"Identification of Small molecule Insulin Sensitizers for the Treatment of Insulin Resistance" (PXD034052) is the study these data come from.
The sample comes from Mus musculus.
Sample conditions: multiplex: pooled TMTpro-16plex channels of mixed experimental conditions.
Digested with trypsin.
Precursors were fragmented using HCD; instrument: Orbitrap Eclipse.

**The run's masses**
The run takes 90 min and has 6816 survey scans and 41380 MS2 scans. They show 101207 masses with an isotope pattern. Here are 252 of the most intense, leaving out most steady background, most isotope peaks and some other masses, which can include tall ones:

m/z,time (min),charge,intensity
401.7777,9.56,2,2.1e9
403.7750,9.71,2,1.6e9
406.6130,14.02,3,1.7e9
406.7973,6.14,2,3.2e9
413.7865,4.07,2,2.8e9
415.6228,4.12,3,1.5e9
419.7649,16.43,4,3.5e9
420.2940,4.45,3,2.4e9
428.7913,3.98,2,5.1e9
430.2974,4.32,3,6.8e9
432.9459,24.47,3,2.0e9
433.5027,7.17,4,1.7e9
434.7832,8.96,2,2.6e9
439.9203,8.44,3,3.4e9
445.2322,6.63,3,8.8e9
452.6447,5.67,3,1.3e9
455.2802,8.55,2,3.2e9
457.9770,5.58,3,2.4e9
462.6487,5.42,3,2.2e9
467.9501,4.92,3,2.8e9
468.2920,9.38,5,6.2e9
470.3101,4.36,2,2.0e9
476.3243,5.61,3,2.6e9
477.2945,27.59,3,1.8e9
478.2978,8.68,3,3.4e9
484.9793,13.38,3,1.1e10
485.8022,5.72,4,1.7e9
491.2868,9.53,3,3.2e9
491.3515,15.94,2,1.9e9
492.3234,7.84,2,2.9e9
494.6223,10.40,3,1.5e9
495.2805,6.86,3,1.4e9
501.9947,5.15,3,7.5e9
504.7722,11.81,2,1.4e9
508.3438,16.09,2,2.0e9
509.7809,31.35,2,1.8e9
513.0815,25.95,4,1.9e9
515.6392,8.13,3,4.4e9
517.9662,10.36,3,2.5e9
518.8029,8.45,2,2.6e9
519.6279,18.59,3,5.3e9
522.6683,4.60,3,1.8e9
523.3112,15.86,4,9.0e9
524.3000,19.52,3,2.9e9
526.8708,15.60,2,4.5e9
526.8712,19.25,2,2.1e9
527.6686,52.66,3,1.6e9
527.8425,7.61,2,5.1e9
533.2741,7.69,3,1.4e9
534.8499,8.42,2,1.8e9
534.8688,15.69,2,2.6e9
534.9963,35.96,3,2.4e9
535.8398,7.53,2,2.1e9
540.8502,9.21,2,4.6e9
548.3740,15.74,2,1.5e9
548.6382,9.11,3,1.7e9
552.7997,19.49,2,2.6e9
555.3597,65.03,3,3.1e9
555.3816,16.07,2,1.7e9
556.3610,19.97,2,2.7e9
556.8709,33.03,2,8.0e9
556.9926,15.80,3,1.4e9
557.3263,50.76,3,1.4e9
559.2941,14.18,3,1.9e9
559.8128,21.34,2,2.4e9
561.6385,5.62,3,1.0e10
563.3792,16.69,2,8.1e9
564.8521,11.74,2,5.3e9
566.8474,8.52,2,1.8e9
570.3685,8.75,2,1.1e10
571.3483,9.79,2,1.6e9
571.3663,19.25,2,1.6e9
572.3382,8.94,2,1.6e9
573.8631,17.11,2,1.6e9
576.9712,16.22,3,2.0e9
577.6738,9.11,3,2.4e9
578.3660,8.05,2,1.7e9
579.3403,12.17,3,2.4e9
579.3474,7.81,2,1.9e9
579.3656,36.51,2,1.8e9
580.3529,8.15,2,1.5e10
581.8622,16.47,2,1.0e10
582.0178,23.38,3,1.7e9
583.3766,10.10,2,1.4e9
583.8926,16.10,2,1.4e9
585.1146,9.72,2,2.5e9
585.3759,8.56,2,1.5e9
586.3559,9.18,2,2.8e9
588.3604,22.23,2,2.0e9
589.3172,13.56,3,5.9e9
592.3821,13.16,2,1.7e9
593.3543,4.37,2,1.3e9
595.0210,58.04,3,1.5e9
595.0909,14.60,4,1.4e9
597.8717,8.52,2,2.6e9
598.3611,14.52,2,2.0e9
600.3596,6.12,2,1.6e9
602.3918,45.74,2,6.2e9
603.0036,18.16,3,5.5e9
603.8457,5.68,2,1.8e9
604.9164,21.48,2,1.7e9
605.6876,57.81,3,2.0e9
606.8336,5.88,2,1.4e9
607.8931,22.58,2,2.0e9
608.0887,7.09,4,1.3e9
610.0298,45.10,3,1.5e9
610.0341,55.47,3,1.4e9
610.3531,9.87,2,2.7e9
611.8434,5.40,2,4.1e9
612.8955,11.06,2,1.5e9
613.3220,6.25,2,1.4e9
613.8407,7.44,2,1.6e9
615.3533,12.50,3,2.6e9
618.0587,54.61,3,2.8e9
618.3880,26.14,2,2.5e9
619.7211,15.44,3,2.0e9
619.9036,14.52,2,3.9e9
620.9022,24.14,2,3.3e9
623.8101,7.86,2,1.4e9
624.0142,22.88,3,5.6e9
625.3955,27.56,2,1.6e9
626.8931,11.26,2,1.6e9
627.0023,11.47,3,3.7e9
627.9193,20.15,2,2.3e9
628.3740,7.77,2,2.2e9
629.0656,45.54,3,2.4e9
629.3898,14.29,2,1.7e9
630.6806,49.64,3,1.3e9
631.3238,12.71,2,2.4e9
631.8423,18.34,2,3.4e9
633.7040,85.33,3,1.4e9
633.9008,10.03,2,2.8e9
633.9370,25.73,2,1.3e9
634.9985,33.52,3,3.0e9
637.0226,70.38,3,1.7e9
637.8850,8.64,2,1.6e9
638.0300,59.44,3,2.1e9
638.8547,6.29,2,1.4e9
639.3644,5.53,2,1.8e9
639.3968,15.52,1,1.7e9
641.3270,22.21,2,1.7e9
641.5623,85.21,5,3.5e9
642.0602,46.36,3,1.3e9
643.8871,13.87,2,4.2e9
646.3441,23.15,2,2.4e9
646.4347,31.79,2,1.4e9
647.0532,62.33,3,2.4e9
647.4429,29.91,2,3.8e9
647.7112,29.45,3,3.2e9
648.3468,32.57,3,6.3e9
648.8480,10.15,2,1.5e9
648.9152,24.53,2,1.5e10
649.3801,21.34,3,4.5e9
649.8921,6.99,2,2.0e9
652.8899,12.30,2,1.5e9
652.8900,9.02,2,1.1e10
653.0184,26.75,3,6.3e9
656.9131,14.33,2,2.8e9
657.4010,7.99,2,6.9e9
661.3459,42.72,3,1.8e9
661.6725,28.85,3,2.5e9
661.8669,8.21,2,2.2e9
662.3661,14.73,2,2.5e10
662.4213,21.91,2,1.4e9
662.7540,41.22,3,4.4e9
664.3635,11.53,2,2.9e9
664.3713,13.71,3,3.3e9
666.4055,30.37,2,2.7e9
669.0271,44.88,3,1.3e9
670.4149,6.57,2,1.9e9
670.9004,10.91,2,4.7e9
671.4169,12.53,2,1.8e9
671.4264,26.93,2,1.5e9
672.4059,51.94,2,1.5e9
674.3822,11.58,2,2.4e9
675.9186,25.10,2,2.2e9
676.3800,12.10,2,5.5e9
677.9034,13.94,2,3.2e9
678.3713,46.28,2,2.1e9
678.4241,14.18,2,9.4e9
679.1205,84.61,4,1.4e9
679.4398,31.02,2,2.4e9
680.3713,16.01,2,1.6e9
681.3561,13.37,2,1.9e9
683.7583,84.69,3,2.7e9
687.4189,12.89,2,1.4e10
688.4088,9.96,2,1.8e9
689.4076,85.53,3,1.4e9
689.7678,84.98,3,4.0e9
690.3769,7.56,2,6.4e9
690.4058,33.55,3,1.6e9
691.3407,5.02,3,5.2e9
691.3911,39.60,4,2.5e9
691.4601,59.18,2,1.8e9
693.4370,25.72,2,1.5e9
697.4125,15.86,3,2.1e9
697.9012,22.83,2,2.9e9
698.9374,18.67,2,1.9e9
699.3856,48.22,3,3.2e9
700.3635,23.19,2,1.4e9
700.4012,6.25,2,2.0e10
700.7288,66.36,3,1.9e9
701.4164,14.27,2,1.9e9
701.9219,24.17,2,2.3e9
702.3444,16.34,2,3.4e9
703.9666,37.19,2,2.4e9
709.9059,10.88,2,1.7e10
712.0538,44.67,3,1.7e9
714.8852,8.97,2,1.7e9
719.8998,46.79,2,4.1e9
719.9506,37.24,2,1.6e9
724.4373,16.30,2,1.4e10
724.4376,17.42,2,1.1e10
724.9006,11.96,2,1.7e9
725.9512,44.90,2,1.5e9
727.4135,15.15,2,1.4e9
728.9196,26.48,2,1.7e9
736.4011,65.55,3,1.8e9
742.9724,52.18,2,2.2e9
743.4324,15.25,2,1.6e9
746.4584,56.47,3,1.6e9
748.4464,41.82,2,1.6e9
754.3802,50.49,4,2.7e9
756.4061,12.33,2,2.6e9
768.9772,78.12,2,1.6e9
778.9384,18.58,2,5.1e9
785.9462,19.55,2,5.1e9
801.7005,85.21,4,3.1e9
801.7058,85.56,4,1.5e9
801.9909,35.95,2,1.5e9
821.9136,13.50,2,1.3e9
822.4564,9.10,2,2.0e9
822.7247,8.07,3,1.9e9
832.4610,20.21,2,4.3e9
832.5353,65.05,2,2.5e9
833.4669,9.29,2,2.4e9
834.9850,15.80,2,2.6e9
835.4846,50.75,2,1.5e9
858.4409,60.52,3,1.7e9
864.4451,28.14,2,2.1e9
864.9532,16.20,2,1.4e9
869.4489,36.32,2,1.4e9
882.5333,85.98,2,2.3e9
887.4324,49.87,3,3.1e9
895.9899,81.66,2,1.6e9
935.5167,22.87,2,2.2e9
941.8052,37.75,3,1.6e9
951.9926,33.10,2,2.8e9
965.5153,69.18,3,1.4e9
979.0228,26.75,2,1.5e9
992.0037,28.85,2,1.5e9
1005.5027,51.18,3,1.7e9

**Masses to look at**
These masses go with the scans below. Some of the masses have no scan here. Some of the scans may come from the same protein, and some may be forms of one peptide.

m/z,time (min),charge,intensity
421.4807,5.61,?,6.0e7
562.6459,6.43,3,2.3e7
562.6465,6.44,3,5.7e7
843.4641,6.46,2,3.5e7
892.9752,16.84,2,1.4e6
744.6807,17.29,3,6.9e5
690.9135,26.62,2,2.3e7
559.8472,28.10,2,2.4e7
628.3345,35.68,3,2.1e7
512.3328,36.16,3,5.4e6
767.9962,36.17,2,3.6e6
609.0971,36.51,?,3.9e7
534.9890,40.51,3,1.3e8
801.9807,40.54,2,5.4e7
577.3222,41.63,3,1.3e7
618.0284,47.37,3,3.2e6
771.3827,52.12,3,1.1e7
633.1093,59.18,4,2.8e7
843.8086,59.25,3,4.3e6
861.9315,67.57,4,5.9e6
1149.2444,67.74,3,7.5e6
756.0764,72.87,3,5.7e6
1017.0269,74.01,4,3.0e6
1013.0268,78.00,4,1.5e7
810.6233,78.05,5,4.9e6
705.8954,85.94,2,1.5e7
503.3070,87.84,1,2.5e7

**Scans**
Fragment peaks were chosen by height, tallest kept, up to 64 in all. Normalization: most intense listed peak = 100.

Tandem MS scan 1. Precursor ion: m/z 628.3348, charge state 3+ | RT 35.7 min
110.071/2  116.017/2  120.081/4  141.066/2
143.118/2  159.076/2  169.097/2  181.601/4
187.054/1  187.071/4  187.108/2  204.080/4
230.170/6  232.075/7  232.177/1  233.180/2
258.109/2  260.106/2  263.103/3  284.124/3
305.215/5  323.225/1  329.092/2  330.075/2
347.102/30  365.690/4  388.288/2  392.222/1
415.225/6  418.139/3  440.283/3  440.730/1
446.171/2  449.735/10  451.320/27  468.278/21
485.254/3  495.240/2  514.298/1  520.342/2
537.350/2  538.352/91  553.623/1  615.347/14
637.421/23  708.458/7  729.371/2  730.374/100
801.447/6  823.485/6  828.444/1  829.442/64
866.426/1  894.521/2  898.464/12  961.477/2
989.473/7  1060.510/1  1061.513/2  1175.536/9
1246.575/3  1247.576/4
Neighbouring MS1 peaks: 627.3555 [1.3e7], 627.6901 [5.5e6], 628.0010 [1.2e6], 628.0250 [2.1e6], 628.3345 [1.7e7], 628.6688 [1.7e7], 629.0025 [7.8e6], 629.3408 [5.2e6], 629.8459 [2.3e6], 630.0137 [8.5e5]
Match: (tmtpro)-YFDVC(cam)ADAVSK(tmtpro) (confidence 0.99)
Source protein: Ceramide transfer protein (Cert1, Q9EQG9)
Labelled peaks: 120.08: Imm-F; 159.08: internal AD-CO; 169.10: internal VS-H2O; 187.07: internal AD; 187.11: internal VS; 204.08: internal C(cam)A-CO; 232.08: internal C(cam)A; 258.11: internal ADA; 260.11: internal VC(cam); 263.10: internal FD; 305.22: tag ion; 347.10: internal C(cam)AD; 418.14: internal C(cam)ADA; 440.28: a1; 446.17: internal DVC(cam)A; 451.32: y1; 468.28: b1; 520.34: y2-H2O; 538.35: y2; 615.35: b2; 637.42: y3; 708.46: y4; 730.37: b3; 801.45: a4; 823.49: y5; 829.44: b4; 894.52: y6; 961.48: a5; 989.47: b5; 1060.51: b6; 1175.54: b7; 1246.58: b8; 1247.58: b8 13C

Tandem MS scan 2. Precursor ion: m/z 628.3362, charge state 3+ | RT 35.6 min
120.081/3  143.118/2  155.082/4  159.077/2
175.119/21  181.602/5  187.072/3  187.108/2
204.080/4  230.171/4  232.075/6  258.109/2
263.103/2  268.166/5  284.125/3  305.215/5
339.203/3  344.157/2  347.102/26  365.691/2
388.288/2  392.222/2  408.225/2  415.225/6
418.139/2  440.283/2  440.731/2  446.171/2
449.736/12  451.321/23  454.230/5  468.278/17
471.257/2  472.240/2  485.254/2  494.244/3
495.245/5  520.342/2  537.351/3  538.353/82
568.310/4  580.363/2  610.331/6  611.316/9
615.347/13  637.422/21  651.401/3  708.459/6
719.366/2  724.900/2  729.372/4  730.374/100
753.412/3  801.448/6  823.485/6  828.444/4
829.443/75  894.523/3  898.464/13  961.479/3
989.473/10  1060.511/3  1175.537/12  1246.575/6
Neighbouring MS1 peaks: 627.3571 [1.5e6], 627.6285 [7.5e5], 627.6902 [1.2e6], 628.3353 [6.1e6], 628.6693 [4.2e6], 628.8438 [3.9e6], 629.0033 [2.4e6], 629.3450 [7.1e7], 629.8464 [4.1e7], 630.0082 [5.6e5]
Same precursor as scan 1 and at about the same time. Shared peaks include scan 1's b7, b8, y1, y2, y3, y4, y5 and y6.
Match: (tmtpro)-YFDVC(cam)ADAVSK(tmtpro) (confidence 0.99)
Source protein: Ceramide transfer protein (Cert1, Q9EQG9)
Labelled peaks: 120.08: Imm-F; 159.08: internal AD-CO; 187.07: internal AD; 187.11: internal VS; 204.08: internal C(cam)A-CO; 232.08: internal C(cam)A; 258.11: internal ADA; 263.10: internal FD; 305.22: tag ion; 347.10: internal C(cam)AD; 418.14: internal C(cam)ADA; 440.28: a1; 446.17: internal DVC(cam)A; 451.32: y1; 468.28: b1; 520.34: y2-H2O; 538.35: y2; 568.31: y8-H2O 2+; 615.35: b2; 637.42: y3; 708.46: y4; 730.37: b3; 801.45: a4; 823.49: y5; 829.44: b4; 894.52: y6; 961.48: a5; 989.47: b5; 1060.51: b6; 1175.54: b7; 1246.58: b8

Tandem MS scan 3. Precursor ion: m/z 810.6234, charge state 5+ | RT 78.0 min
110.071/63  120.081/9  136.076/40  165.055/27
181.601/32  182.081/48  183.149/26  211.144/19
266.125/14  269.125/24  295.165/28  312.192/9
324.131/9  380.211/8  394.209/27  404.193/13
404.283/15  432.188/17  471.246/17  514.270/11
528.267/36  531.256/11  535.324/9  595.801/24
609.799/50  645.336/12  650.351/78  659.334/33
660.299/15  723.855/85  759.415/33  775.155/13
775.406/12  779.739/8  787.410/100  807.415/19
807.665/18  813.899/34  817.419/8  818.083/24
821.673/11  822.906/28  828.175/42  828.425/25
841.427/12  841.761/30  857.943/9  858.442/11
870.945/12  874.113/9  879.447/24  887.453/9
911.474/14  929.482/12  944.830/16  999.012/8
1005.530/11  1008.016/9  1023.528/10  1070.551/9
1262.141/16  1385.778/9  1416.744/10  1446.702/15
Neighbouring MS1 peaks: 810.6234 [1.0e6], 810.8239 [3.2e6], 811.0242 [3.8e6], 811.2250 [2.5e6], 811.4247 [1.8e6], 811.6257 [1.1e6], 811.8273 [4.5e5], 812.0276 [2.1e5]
Match: (tmtpro)-VMDHPGNYVEPTIVTGLAHDAPIVHQETFAPILY (confidence 0.90)
Source protein: Alpha-aminoadipic semialdehyde dehydrogenase (Aldh7a1, Q9DBF1)
Labelled peaks: 110.07: Imm-H; 120.08: Imm-F; 136.08: Imm-Y; 182.08: y1; 183.15: internal PI-CO; 211.14: internal PI; 266.13: internal HQ; 269.13: internal PGN; 295.17: y2; 312.19: internal PTI; 324.13: internal AHD; 394.21: b4 2+; 404.28: b1; 432.19: internal PGNY; 471.25: b6 2+; 528.27: b7 2+; 531.26: internal PGNYV; 535.32: b2; 609.80: b8 2+; 650.35: b3; 659.33: b9 2+; 660.30: internal PGNYVE; 723.86: b10 2+; 759.42: a4; 787.41: b4; 813.90: b12-H2O 2+; 822.91: b12 2+; 841.43: b21 3+; 841.76: b21 3+ 13C; 879.45: b13 2+; 911.47: b23 3+; 999.01: b16-H2O 2+; 1008.02: b16 2+; 1446.70: b10

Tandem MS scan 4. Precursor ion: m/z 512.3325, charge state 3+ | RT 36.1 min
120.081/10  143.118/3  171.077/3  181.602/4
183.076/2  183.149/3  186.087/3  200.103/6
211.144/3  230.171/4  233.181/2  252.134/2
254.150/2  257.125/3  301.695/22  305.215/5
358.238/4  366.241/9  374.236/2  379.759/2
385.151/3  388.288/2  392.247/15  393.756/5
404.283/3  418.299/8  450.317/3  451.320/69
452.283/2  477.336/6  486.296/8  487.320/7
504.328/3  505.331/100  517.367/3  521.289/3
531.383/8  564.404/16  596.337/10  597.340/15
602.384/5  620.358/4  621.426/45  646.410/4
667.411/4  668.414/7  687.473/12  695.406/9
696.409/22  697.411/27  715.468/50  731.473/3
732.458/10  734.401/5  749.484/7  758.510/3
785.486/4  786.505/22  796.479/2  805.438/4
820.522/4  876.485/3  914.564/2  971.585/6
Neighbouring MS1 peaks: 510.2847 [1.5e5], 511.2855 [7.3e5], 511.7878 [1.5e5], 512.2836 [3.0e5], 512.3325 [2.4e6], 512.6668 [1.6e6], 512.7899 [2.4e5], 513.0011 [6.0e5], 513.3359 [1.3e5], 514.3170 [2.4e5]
Match: (tmtpro)-SLPLAQGIK(tmtpro) (confidence 0.99)
Source protein: Alpha-aminoadipic semialdehyde dehydrogenase (Aldh7a1, Q9DBF1)
Labelled peaks: 183.15: internal LP-CO; 186.09: internal QG; 200.10: internal AQ; 211.14: internal LP; 257.13: internal AQG; 305.22: tag ion; 392.25: b1; 451.32: y1; 477.34: a2; 487.32: b2-H2O; 505.33: b2; 564.40: y2; 602.38: b3; 621.43: y3; 687.47: a4; 715.47: b4; 731.47: y4-H2O; 732.46: y4-NH3; 749.48: y4; 758.51: a5; 786.51: b5; 820.52: y5; 914.56: b6; 971.59: b7

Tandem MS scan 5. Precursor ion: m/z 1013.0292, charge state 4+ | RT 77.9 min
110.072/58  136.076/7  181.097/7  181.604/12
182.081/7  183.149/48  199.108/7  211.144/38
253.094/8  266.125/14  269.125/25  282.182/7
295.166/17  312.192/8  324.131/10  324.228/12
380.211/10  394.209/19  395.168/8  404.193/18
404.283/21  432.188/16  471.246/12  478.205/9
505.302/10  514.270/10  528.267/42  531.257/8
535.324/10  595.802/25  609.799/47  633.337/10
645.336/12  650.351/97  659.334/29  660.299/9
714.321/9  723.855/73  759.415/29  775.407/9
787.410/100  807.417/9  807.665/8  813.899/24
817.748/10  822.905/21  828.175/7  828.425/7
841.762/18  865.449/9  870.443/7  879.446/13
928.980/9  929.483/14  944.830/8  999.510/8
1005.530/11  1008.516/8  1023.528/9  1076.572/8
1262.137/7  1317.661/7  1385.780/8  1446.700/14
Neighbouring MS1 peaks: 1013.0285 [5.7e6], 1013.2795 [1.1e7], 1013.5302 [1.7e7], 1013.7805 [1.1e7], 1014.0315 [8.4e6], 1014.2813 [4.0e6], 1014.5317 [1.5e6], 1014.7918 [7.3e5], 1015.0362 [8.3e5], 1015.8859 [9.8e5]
Same neutral mass as scan 3, in a different charge state and at about the same time. Recurring here: that scan's b8 2+, b9 2+, b10, b10 2+, b12 2+, b13 2+, y1 and y2.
Match: (tmtpro)-VMDHPGNYVEPTIVTGLAHDAPIVHQETFAPILY (confidence 0.90)
Source protein: Alpha-aminoadipic semialdehyde dehydrogenase (Aldh7a1, Q9DBF1)
Labelled peaks: 110.07: Imm-H; 136.08: Imm-Y; 181.10: internal PT-H2O; 182.08: y1; 183.15: internal PI-CO; 199.11: internal PT; 211.14: internal PI; 253.09: internal DH; 266.13: internal HQ; 269.13: internal PGN; 282.18: internal API; 295.17: y2; 312.19: internal PTI; 324.13: internal AHD; 324.23: internal PIL; 394.21: b4 2+; 395.17: internal HQE; 404.28: b1; 432.19: internal PGNY; 471.25: b6 2+; 505.30: y4; 528.27: b7 2+; 531.26: internal PGNYV; 535.32: b2; 609.80: b8 2+; 650.35: b3; 659.33: b9 2+; 660.30: internal PGNYVE; 723.86: b10 2+; 759.42: a4; 787.41: b4; 813.90: b12-H2O 2+; 817.75: b20 3+; 822.91: b12 2+; 870.44: b13-H2O 2+; 879.45: b13 2+; 928.98: b14 2+; 929.48: b14 2+ 13C; 999.51: b16-NH3 2+; 1008.52: p-H2O 4+; 1317.66: b9; 1446.70: b10

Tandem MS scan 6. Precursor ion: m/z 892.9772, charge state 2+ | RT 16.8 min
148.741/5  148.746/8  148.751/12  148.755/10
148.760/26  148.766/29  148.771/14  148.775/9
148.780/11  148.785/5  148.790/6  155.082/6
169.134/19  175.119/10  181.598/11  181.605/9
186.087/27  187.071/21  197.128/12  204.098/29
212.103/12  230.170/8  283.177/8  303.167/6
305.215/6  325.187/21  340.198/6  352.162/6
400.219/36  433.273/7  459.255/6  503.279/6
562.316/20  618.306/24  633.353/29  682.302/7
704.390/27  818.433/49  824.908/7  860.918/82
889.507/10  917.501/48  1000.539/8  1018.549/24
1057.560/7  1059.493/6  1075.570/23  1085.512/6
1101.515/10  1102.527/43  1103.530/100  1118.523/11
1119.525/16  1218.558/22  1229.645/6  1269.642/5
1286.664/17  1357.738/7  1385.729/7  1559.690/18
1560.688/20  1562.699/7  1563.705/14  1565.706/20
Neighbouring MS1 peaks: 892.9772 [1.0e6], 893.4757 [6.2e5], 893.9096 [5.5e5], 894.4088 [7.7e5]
Match: (tmtpro)-GAEAANVTGPGGVPVQG (confidence 0.99)
Source protein: Y-box-binding protein 1 (Ybx1, P62960)
Labelled peaks: 186.09: y2-H2O; 187.07: y2-NH3; 204.10: y2; 212.10: internal GPG; 303.17: y3; 305.22: tag ion; 325.19: internal PVQ; 400.22: y4; 433.27: b2; 562.32: b3; 633.35: b4; 704.39: b5; 818.43: b6; 889.51: a7; 917.50: b7; 1000.54: b8-H2O; 1018.55: b8; 1057.56: b9-H2O; 1075.57: b9; 1229.65: b11; 1269.64: b12-NH3; 1286.66: b12; 1357.74: a13; 1385.73: b13

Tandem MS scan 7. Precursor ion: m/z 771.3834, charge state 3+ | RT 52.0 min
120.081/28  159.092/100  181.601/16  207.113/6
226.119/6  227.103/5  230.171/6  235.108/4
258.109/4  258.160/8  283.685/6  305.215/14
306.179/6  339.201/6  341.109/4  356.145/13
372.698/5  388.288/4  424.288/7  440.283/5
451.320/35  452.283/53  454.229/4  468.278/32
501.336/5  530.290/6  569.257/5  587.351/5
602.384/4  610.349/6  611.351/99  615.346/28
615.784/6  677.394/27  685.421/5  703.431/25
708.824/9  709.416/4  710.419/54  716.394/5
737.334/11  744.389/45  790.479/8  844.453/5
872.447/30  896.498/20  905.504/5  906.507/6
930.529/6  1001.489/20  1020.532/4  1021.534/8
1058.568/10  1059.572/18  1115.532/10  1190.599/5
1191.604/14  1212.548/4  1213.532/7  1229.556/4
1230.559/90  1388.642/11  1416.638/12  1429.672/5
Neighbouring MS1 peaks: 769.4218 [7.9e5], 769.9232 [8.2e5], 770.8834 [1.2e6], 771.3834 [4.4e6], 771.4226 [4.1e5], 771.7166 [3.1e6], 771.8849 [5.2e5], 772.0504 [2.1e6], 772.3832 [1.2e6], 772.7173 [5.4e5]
Match: (tmtpro)-YFEQENDWWVC(cam)K(tmtpro) (confidence 0.99)
Source protein: Actin-related protein 2/3 complex subunit 1B (Arpc1b, Q9WV32)
Labelled peaks: 120.08: Imm-F; 159.09: Imm-W; 258.11: internal EQ; 305.22: tag ion; 306.18: y2 2+; 440.28: a1; 451.32: y1; 468.28: b1; 587.35: a2; 611.35: y2; 615.35: b2; 710.42: y3; 716.39: a3; 744.39: b3; 844.45: a4; 872.45: b4; 896.50: y4; 1001.49: b5; 1115.53: b6; 1212.55: b7-H2O; 1213.53: b7-NH3; 1230.56: b7; 1388.64: a8; 1416.64: b8

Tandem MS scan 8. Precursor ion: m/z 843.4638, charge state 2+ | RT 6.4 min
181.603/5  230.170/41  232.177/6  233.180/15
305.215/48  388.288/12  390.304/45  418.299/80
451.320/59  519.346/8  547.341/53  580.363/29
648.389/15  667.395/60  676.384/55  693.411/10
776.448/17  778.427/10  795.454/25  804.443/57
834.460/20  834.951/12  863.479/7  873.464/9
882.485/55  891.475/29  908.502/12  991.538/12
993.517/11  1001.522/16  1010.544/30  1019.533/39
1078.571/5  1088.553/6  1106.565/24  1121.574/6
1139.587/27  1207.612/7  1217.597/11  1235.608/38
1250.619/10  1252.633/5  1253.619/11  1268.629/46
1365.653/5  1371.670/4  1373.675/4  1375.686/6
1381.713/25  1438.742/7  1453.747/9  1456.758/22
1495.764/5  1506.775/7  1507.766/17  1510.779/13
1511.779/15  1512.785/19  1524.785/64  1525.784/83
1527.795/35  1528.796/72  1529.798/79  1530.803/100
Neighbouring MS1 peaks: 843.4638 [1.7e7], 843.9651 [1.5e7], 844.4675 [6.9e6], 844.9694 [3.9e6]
Match: (tmtpro)-IEEQSQSEK(tmtpro) (confidence 0.99)
Source protein: Ceramide transfer protein (Cert1, Q9EQG9)
Labelled peaks: 305.22: tag ion; 390.30: a1; 418.30: b1; 451.32: y1; 519.35: a2; 547.34: b2; 580.36: y2; 648.39: a3; 667.40: y3; 676.38: b3; 776.45: a4; 778.43: y4-NH3; 795.45: y4; 804.44: b4; 834.46: p-H2O 2+; 834.95: p-NH3 2+; 863.48: a5; 873.46: b5-H2O; 882.49: y5; 891.48: b5; 991.54: a6; 993.52: y6-NH3; 1001.52: b6-H2O; 1010.54: y6; 1019.53: b6; 1078.57: a7; 1088.55: b7-H2O; 1106.57: b7; 1121.57: y7-H2O; 1139.59: y7; 1207.61: a8; 1217.60: b8-H2O; 1235.61: b8; 1250.62: y8-H2O; 1268.63: y8

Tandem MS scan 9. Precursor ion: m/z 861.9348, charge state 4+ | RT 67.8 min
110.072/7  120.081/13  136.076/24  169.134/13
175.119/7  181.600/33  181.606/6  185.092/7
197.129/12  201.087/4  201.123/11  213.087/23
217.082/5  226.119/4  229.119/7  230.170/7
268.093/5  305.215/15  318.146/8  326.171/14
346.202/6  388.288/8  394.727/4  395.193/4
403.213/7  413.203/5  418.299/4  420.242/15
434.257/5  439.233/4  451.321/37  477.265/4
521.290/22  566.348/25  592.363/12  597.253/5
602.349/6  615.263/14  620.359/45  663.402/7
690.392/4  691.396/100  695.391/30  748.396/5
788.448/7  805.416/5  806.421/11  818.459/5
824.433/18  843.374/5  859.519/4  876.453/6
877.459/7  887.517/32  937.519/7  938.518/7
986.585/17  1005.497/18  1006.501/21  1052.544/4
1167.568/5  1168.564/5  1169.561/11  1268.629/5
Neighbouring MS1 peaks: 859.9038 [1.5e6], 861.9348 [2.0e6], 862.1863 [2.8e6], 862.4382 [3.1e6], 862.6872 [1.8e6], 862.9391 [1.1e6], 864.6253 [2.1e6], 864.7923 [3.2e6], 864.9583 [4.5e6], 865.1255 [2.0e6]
Match: (tmtpro)-DTVAPVVPDLSSDIDTSNFDDLEEDK(tmtpro) (confidence 0.99)
Source protein: Rho-associated protein kinase 1 (Rock1, P70335)
Labelled peaks: 120.08: Imm-F; 169.13: internal PV-CO; 185.09: internal PD-CO; 197.13: internal PV; 201.12: internal TV; 213.09: internal PD; 217.08: internal DT; 229.12: internal DL; 305.22: tag ion; 326.17: internal PDL; 413.20: internal PDLS; 420.24: b1; 451.32: y1; 521.29: b2; 566.35: y2; 592.36: a3; 602.35: b3-H2O; 615.26: internal PDLSSD; 620.36: b3; 663.40: a4; 691.40: b4; 695.39: y3; 788.45: b5; 806.42: y4-H2O; 824.43: y4; 859.52: a6; 887.52: b6; 937.52: y5; 938.52: y5 13C; 986.59: b7; 1052.54: y6; 1167.57: y7; 1168.56: y7 13C

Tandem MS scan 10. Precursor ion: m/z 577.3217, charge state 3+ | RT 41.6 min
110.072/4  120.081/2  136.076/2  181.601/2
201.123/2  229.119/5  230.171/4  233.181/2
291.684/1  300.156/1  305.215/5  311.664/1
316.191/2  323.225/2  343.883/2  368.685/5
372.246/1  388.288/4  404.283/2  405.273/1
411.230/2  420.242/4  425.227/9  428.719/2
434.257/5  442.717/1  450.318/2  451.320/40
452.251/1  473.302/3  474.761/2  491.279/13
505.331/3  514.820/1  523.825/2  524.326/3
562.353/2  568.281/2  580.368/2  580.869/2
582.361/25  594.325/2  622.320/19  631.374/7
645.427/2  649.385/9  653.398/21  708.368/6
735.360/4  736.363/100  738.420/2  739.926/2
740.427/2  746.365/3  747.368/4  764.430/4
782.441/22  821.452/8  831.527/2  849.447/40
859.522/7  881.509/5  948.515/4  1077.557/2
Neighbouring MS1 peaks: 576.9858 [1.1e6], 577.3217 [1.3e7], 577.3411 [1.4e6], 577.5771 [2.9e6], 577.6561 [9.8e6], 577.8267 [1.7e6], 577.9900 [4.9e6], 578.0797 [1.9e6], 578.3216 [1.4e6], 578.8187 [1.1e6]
Match: (tmtpro)-DGMQLLADMK(tmtpro) (confidence 0.70) / (tmtpro)-DGMQLLDAMK(tmtpro) (confidence 0.25)
These differ by one swap of neighbours.
Source protein: Pentatricopeptide repeat-containing protein 1, mitochondrial (Ptcd1, Q8C2E4), if the peptide is right
Labelled peaks (top candidate): 291.68: y2 2+; 300.16: internal LAD; 305.22: tag ion; 420.24: b1; 451.32: y1; 582.36: y2; 708.37: a4; 736.36: b4; 821.45: a5; 849.45: b5; 881.51: y5

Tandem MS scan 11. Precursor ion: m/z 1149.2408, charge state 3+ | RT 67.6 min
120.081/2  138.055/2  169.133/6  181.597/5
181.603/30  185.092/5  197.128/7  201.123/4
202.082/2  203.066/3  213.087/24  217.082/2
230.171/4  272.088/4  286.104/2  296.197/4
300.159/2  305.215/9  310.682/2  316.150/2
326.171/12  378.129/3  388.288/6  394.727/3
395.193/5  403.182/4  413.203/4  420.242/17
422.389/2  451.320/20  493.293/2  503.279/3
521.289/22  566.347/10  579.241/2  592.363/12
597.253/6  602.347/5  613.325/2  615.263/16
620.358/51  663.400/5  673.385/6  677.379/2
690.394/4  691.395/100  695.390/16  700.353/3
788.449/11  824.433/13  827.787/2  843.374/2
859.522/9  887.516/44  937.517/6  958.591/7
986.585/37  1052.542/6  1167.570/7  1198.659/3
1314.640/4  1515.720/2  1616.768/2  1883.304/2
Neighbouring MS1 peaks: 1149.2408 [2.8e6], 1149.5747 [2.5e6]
Match: (tmtpro)-DTVAPVVPDLSSDIDTSNFDDLEEDK(tmtpro) isolated at M+1 (confidence 0.99)
Source protein: Rho-associated protein kinase 1 (Rock1, P70335)
Labelled peaks: 120.08: Imm-F; 169.13: internal PV-CO; 185.09: internal PD-CO; 197.13: internal PV; 201.12: internal TV; 202.08: internal SN; 203.07: internal SD; 213.09: internal PD; 217.08: internal DT; 296.20: internal PVV; 305.22: tag ion; 316.15: internal DLS; 326.17: internal PDL; 378.13: internal FDD; 403.18: internal DLSS; 413.20: internal PDLS; 420.24: b1; 451.32: y1; 493.29: a2; 503.28: b2-H2O; 521.29: b2; 566.35: y2; 592.36: a3; 602.35: b3-H2O; 615.26: internal PDLSSD; 620.36: b3; 663.40: a4; 673.39: b4-H2O; 677.38: y3-H2O; 691.40: b4; 695.39: y3; 788.45: b5; 824.43: y4; 859.52: a6; 887.52: b6; 937.52: y5; 958.59: a7; 986.59: b7; 1052.54: y6; 1167.57: y7; 1198.66: b9; 1314.64: y8; 1515.72: y10; 1616.77: y11

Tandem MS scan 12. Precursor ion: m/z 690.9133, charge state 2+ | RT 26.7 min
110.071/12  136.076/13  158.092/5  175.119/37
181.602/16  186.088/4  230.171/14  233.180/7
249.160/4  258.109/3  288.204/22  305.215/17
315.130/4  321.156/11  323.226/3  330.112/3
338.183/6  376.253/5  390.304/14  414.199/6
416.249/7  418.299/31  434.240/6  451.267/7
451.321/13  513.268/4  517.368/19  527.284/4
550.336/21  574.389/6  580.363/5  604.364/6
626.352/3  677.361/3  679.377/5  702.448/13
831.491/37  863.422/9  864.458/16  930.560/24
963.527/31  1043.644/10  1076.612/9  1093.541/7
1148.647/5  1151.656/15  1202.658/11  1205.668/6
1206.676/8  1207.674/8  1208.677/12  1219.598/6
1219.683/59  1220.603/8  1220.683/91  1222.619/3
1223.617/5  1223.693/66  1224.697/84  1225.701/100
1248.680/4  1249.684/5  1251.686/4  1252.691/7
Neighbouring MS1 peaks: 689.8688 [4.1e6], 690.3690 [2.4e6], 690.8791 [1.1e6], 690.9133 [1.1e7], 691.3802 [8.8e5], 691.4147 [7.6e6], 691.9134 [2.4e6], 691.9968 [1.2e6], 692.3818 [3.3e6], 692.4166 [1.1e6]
Match: (tmtpro)-LVGQEVLYR (confidence 0.99)
Source protein: Phospholipase A and acyltransferase 3 (Plaat3, Q8R3U1)
Labelled peaks: 136.08: Imm-Y; 158.09: y1-NH3; 175.12: y1; 305.22: tag ion; 315.13: internal GQE; 321.16: y2-NH3; 338.18: y2; 390.30: a1; 414.20: internal VGQE; 418.30: b1; 434.24: y3-NH3; 451.27: y3; 517.37: b2; 550.34: y4; 574.39: b3; 679.38: y5; 702.45: b4; 831.49: b5; 864.46: y7; 930.56: b6; 963.53: y8; 1043.64: b7

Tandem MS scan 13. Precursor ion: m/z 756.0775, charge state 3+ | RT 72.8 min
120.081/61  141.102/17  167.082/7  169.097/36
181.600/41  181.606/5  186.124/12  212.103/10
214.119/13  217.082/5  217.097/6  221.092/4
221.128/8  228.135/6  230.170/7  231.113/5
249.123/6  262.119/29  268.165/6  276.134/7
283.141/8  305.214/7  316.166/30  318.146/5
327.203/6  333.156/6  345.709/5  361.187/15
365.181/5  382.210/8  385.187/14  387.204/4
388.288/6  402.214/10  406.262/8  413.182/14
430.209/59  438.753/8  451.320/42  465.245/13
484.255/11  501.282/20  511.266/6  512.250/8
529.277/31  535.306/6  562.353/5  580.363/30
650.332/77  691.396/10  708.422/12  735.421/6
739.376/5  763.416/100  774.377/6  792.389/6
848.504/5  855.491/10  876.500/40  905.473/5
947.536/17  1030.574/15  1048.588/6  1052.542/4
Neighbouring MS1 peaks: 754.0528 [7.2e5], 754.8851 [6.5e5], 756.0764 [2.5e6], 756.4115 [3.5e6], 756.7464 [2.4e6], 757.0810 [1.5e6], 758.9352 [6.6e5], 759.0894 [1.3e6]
Match: (tmtpro)-TEDLLATFSEFQEK(tmtpro) (confidence 0.99)
Source protein: R3H and coiled-coil domain-containing protein 1 (R3hcc1, Q8BSI6)
Labelled peaks: 120.08: Imm-F; 217.08: internal SE; 221.13: internal TF-CO; 231.11: internal TF-H2O; 249.12: internal TF; 276.13: internal FQ; 305.21: tag ion; 345.71: y3-H2O 2+; 406.26: b1; 451.32: y1; 484.26: y5-NH3 2+; 535.31: b2; 562.35: y2-H2O; 580.36: y2; 650.33: b3; 691.40: y3-NH3; 708.42: y3; 735.42: a4; 763.42: b4; 848.50: a5; 855.49: y4; 876.50: b5; 947.54: b6; 1030.57: b7-H2O; 1048.59: b7

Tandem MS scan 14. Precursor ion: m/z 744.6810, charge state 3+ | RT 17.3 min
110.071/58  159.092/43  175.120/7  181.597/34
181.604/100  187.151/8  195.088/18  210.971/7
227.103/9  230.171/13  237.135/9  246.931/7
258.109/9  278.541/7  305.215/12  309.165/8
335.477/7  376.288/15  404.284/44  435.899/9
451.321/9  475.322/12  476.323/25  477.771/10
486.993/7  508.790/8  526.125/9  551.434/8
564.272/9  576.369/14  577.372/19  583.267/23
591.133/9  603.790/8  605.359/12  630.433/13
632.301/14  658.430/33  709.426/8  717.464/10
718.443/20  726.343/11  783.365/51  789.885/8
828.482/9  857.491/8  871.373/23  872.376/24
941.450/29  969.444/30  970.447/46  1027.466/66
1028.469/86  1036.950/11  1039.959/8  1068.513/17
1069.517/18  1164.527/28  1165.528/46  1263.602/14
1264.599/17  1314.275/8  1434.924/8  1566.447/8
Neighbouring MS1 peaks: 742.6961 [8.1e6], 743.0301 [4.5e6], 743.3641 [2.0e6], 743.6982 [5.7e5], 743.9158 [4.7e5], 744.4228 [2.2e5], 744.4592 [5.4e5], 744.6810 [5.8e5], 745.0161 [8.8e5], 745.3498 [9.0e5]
Match: (tmtpro)-SSSC(cam)GWVHGVC(cam)FSASGSR (confidence 0.99)
Source protein: Actin-related protein 2/3 complex subunit 1B (Arpc1b, Q9WV32)
Labelled peaks: 110.07: Imm-H; 159.09: Imm-W; 175.12: y1; 305.22: tag ion; 564.27: y6; 632.30: y12 2+; 726.34: b4; 783.37: b5; 871.37: y8; 872.38: y8 13C; 941.45: a6; 969.44: b6; 970.45: y9; 1027.47: y10; 1068.51: b7; 1069.52: b7 13C; 1164.53: y11; 1263.60: y12; 1264.60: y12 13C

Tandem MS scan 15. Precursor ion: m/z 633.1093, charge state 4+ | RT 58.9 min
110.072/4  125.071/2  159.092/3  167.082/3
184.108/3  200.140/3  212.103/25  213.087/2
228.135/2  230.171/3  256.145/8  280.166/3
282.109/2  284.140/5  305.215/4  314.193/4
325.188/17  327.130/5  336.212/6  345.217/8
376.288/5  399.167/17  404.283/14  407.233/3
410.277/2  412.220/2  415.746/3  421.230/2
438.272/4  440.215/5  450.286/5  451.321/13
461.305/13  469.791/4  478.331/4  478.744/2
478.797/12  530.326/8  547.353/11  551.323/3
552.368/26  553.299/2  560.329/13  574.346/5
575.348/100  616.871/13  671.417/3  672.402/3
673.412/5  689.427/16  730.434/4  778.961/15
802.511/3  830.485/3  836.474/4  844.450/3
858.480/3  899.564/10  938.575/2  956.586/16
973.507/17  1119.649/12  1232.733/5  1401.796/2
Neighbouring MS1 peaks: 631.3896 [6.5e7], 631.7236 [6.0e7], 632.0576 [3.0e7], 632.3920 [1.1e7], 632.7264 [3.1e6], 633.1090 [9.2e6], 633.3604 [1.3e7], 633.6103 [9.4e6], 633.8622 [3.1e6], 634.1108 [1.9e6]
Match: (tmtpro)-VGNPWDPNILYGPLHTK(tmtpro) (confidence 0.99)
Source protein: Alpha-aminoadipic semialdehyde dehydrogenase (Aldh7a1, Q9DBF1)
Labelled peaks: 110.07: Imm-H; 159.09: Imm-W; 184.11: internal NP-CO; 200.14: internal NI-CO; 212.10: internal NP; 213.09: internal DP; 228.14: internal NI; 256.15: internal PW-CO; 284.14: internal PW; 305.22: tag ion; 325.19: internal PNI; 327.13: internal DPN; 336.21: y3-H2O 2+; 345.22: y3 2+; 376.29: a1; 399.17: internal PWD; 404.28: b1; 438.27: internal PNIL; 440.22: internal DPNI; 450.29: y5 2+; 451.32: y1; 461.31: b2; 469.79: y6-H2O 2+; 478.80: y6 2+; 547.35: a3; 551.32: y7-H2O 2+; 552.37: y2; 560.33: y7 2+; 575.35: b3; 616.87: y8 2+; 671.42: y3-H2O; 672.40: b4; 673.41: y9 2+; 689.43: y3; 730.43: y10 2+; 778.96: y11 2+; 802.51: y4; 830.49: a5; 836.47: y12 2+; 858.48: b5; 899.56: y5; 938.58: y6-H2O; 956.59: y6; 973.51: b6; 1119.65: y7; 1232.73: y8

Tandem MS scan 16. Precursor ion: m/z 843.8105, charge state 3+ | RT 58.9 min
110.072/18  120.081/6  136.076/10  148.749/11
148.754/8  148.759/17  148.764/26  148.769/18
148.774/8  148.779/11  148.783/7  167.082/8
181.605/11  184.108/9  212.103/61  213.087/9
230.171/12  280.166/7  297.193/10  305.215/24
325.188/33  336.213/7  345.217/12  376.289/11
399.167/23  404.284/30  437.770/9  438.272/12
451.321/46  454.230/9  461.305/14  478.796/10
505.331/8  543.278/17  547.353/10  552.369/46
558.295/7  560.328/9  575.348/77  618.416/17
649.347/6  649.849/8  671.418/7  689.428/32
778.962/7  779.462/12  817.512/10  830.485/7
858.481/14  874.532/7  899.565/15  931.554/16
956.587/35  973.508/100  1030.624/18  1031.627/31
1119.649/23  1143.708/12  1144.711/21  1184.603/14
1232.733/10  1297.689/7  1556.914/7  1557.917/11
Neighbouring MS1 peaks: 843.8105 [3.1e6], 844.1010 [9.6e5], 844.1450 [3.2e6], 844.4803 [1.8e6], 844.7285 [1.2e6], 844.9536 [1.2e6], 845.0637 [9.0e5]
The same neutral mass as scan 15, at another charge and at about the same time. Shared peaks include that scan's y3 2+, y5, y6, y6 2+, y7, y7 2+, y8 and y11 2+.
Match: (tmtpro)-VGNPWDPNILYGPLHTK(tmtpro) (confidence 0.99)
Source protein: Alpha-aminoadipic semialdehyde dehydrogenase (Aldh7a1, Q9DBF1)
Labelled peaks: 110.07: Imm-H; 136.08: Imm-Y; 184.11: internal NP-CO; 212.10: internal NP; 213.09: internal DP; 305.22: tag ion; 325.19: internal PNI; 336.21: y3-H2O 2+; 345.22: y3 2+; 376.29: a1; 399.17: internal PWD; 404.28: b1; 438.27: internal PNIL; 451.32: y1; 461.31: b2; 478.80: y6 2+; 547.35: a3; 552.37: y2; 560.33: y7 2+; 575.35: b3; 671.42: y3-H2O; 689.43: y3; 778.96: y11 2+; 779.46: y11 2+ 13C; 830.49: a5; 858.48: b5; 899.57: y5; 956.59: y6; 973.51: b6; 1119.65: y7; 1184.60: b8; 1232.73: y8; 1297.69: b9; 1556.91: y11; 1557.92: y11 13C

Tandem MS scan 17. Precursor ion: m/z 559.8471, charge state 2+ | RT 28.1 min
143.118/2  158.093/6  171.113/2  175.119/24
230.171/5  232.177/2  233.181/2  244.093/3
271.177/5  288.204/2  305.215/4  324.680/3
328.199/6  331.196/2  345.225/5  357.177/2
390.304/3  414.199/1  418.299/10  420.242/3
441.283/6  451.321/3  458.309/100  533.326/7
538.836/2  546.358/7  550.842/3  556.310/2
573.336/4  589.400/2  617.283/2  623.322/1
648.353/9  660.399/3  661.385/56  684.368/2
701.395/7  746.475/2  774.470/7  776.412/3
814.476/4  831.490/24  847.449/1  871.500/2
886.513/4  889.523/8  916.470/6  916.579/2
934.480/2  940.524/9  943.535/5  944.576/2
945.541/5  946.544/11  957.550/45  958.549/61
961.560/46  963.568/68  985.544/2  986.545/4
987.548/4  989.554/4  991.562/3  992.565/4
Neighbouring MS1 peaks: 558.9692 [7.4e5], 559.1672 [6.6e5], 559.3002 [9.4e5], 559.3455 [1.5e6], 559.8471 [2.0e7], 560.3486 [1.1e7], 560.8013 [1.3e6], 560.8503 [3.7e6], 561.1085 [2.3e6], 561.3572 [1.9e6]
Match: (tmtpro)-LQDLGLR (confidence 0.99)
Source protein: Alpha-aminoadipic semialdehyde dehydrogenase (Aldh7a1, Q9DBF1) (or a close relative)
Labelled peaks: 143.12: internal LG-CO; 158.09: y1-NH3; 171.11: internal LG; 175.12: y1; 244.09: internal QD; 271.18: y2-NH3; 288.20: y2; 305.22: tag ion; 328.20: y3-NH3; 345.23: y3; 357.18: internal QDL; 390.30: a1; 414.20: internal QDLG; 418.30: b1; 441.28: y4-NH3; 458.31: y4; 546.36: b2; 550.84: p-H2O 2+; 556.31: y5-NH3; 573.34: y5; 661.39: b3; 684.37: y6-NH3; 701.40: y6; 746.48: a4; 774.47: b4; 831.49: b5; 916.58: a6; 944.58: b6

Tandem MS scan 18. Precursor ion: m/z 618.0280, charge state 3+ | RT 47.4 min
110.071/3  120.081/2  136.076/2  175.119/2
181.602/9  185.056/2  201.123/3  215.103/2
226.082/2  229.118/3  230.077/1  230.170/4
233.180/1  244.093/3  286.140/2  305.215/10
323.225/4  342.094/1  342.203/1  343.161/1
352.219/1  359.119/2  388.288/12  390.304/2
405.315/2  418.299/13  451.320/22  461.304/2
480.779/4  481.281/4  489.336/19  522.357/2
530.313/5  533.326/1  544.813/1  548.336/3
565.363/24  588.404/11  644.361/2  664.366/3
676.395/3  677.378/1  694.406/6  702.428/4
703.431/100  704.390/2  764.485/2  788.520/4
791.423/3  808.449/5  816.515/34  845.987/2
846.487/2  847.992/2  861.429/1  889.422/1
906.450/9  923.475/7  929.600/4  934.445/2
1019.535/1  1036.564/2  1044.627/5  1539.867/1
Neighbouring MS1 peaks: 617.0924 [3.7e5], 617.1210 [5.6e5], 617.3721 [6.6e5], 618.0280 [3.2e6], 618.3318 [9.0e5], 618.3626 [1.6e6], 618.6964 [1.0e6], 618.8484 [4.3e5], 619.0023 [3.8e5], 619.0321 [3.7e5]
Match: (tmtpro)-LAVDILDNENK(tmtpro) (confidence 0.99)
Source protein: Interferon-induced, double-stranded RNA-activated protein kinase (Eif2ak2, Q03963)
Labelled peaks: 201.12: internal DI-CO; 215.10: internal VD; 226.08: internal NE-H2O; 229.12: internal DI; 230.08: internal DN; 244.09: internal NE; 286.14: internal AVD; 305.22: tag ion; 342.20: internal DIL; 343.16: internal LDN; 359.12: internal DNE; 390.30: a1; 418.30: b1; 451.32: y1; 489.34: b2; 548.34: y2-NH3; 565.36: y2; 588.40: b3; 676.40: y3-H2O; 677.38: y3-NH3; 694.41: y3; 703.43: b4; 788.52: a5; 791.42: y4-NH3; 808.45: y4; 816.52: b5; 906.45: y5-NH3; 923.48: y5; 929.60: b6; 1019.54: y6-NH3; 1036.56: y6; 1044.63: b7

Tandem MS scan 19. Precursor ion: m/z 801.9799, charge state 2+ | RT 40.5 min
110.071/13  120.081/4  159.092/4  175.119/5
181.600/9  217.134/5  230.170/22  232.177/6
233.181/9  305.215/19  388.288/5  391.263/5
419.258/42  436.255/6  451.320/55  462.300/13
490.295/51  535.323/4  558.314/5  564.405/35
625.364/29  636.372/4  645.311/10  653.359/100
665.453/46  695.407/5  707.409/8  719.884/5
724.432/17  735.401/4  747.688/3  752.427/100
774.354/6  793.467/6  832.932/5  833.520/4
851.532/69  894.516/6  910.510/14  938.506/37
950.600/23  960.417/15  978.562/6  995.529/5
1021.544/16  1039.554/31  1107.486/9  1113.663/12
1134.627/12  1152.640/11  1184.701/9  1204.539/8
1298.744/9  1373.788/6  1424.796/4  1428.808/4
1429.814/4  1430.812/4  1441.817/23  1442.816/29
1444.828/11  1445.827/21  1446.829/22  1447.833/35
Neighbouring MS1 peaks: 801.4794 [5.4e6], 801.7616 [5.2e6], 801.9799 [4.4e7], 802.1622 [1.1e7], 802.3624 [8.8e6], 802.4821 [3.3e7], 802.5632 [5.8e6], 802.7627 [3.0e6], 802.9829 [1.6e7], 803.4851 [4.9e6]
Match: (tmtpro)-NAYVWTLK(tmtpro) (confidence 0.99)
Source protein: Actin-related protein 2/3 complex subunit 1B (Arpc1b, Q9WV32)
Labelled peaks: 159.09: Imm-W; 305.22: tag ion; 391.26: a1; 419.26: b1; 451.32: y1; 462.30: a2; 490.30: b2; 564.41: y2; 625.36: a3; 653.36: b3; 665.45: y3; 724.43: a4; 735.40: b4-NH3; 752.43: b4; 793.47: p-NH3 2+; 833.52: y4-H2O; 851.53: y4; 910.51: a5; 938.51: b5; 950.60: y5; 1021.54: b6-H2O; 1039.55: b6; 1113.66: y6; 1134.63: b7-H2O; 1152.64: b7; 1184.70: y7

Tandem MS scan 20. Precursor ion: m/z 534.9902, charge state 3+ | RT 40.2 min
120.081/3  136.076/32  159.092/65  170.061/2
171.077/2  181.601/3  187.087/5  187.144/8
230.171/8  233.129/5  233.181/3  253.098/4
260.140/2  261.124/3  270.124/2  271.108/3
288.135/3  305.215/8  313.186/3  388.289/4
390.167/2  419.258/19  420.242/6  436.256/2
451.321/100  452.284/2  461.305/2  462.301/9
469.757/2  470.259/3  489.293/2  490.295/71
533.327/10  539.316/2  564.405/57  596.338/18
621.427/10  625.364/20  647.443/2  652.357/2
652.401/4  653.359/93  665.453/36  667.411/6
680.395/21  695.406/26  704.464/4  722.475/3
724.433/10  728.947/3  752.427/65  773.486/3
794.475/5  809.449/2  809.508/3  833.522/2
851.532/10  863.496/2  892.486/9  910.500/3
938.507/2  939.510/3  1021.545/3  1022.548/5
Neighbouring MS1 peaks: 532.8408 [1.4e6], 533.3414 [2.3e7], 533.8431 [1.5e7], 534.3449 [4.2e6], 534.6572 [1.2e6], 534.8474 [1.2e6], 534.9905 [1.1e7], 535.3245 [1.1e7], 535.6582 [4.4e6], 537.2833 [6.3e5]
The same neutral mass as scan 19, in a different charge state and at about the same time. Recurring here: scan 19's b2, b3, b4, b5, y1, y2, y3 and y4.
Match: (tmtpro)-NAYVWTLK(tmtpro) (confidence 0.99)
Source protein: Actin-related protein 2/3 complex subunit 1B (Arpc1b, Q9WV32)
Labelled peaks: 136.08: Imm-Y; 159.09: Imm-W; 260.14: internal WT-CO; 270.12: internal WT-H2O; 288.14: internal WT; 305.22: tag ion; 419.26: b1; 451.32: y1; 462.30: a2; 490.30: b2; 564.41: y2; 625.36: a3; 647.44: y3-H2O; 653.36: b3; 665.45: y3; 724.43: a4; 752.43: b4; 833.52: y4-H2O; 851.53: y4; 938.51: b5; 939.51: b5 13C; 1021.55: b6-H2O

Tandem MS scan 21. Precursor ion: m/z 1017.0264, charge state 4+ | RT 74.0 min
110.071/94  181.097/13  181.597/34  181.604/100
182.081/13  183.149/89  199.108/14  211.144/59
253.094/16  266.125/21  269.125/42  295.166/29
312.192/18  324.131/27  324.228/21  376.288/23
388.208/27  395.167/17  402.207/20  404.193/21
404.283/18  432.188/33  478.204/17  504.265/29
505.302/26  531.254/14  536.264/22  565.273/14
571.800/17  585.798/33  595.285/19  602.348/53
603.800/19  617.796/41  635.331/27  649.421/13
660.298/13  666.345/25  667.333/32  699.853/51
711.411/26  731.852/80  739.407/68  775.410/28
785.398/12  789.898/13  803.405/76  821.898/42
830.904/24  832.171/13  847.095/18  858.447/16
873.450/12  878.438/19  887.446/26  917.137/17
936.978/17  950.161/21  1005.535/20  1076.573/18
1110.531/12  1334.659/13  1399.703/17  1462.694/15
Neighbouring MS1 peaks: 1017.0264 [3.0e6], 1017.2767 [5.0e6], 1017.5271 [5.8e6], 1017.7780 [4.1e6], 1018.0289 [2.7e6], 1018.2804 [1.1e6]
Against scan 5, this peptide measures about 15.99 Da heavier. The peaks in common include scan 5's b1, y1, y2 and y4. Moved by the same mass, divided by the ion's charge: scan 5's b3 to 666.35, b4 to 803.41, b4 2+ to 402.21, b7 2+ to 536.26, b8 2+ to 617.80.
Match: (tmtpro)-VM(ox)DHPGNYVEPTIVTGLAHDAPIVHQETFAPILY (confidence 0.90)
Source protein: Alpha-aminoadipic semialdehyde dehydrogenase (Aldh7a1, Q9DBF1)
Labelled peaks: 110.07: Imm-H; 182.08: y1; 269.13: internal PGN; 295.17: y2; 312.19: internal PTI; 324.13: internal AHD; 324.23: internal PIL; 376.29: a1; 395.17: internal HQE; 402.21: b4 2+; 404.28: b1; 432.19: internal PGNY; 505.30: y4; 531.25: internal PGNYV; 536.26: b7 2+; 602.35: b3-CH4SO; 617.80: b8 2+; 660.30: internal PGNYVE; 666.35: b3; 667.33: b9 2+; 731.85: b10 2+; 739.41: b4-CH4SO; 775.41: a4; 785.40: b4-H2O; 803.41: b4; 821.90: b12-H2O 2+; 830.90: b12 2+; 878.44: b13-H2O 2+; 887.45: b13 2+; 936.98: b14 2+; 1462.69: b10

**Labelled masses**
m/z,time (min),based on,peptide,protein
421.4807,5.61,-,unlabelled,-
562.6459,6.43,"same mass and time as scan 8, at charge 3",(tmtpro)-IEEQSQSEK(tmtpro),Cert1
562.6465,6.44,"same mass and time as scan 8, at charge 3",(tmtpro)-IEEQSQSEK(tmtpro),Cert1
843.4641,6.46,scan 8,(tmtpro)-IEEQSQSEK(tmtpro),Cert1
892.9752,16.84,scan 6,(tmtpro)-GAEAANVTGPGGVPVQG,Ybx1
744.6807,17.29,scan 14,(tmtpro)-SSSC(cam)GWVHGVC(cam)FSASGSR,Arpc1b
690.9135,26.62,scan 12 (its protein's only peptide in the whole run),(tmtpro)-LVGQEVLYR,Plaat3 (rests on one peptide)
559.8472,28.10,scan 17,(tmtpro)-LQDLGLR,Aldh7a1 (or a close relative)
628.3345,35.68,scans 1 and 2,(tmtpro)-YFDVC(cam)ADAVSK(tmtpro),Cert1
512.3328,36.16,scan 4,(tmtpro)-SLPLAQGIK(tmtpro),Aldh7a1
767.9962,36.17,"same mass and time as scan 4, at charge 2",(tmtpro)-SLPLAQGIK(tmtpro),Aldh7a1
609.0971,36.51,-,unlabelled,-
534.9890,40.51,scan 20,(tmtpro)-NAYVWTLK(tmtpro),Arpc1b
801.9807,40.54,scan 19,(tmtpro)-NAYVWTLK(tmtpro),Arpc1b
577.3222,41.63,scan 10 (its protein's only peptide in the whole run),(tmtpro)-DGMQLLADMK(tmtpro) (uncertain),"Ptcd1, if the peptide is right (rests on one peptide)"
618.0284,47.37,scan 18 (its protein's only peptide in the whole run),(tmtpro)-LAVDILDNENK(tmtpro),Eif2ak2 (rests on one peptide)
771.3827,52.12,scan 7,(tmtpro)-YFEQENDWWVC(cam)K(tmtpro),Arpc1b
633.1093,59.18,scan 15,(tmtpro)-VGNPWDPNILYGPLHTK(tmtpro),Aldh7a1
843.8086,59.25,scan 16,(tmtpro)-VGNPWDPNILYGPLHTK(tmtpro),Aldh7a1
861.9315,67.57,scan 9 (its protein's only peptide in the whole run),(tmtpro)-DTVAPVVPDLSSDIDTSNFDDLEEDK(tmtpro),Rock1 (rests on one peptide)
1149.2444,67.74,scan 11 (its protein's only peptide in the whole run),(tmtpro)-DTVAPVVPDLSSDIDTSNFDDLEEDK(tmtpro) isolated at M+1,Rock1 (rests on one peptide)
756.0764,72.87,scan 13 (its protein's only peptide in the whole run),(tmtpro)-TEDLLATFSEFQEK(tmtpro),R3hcc1 (rests on one peptide)
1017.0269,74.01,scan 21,(tmtpro)-VM(ox)DHPGNYVEPTIVTGLAHDAPIVHQETFAPILY,Aldh7a1
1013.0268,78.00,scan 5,(tmtpro)-VMDHPGNYVEPTIVTGLAHDAPIVHQETFAPILY,Aldh7a1
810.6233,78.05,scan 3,(tmtpro)-VMDHPGNYVEPTIVTGLAHDAPIVHQETFAPILY,Aldh7a1
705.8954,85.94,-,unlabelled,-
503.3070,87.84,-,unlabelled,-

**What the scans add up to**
- Scans 1, 2 and 8: 2 peptides of Ceramide transfer protein (Cert1, Q9EQG9). These scans cover residues 181-191 and 336-344 of its 624 residues.
- Scans 3, 4, 5, 15, 16, 17 and 21: 4 peptides of Alpha-aminoadipic semialdehyde dehydrogenase (Aldh7a1, Q9DBF1). These scans cover residues 42-48, 359-375, 401-434 and 529-537 of its 539 residues. 1 of the peptides could also come from a close relative.
- Scans 7, 14, 19 and 20: 3 peptides of Actin-related protein 2/3 complex subunit 1B (Arpc1b, Q9WV32). These scans cover residues 75-82, 124-135 and 199-216 of its 372 residues.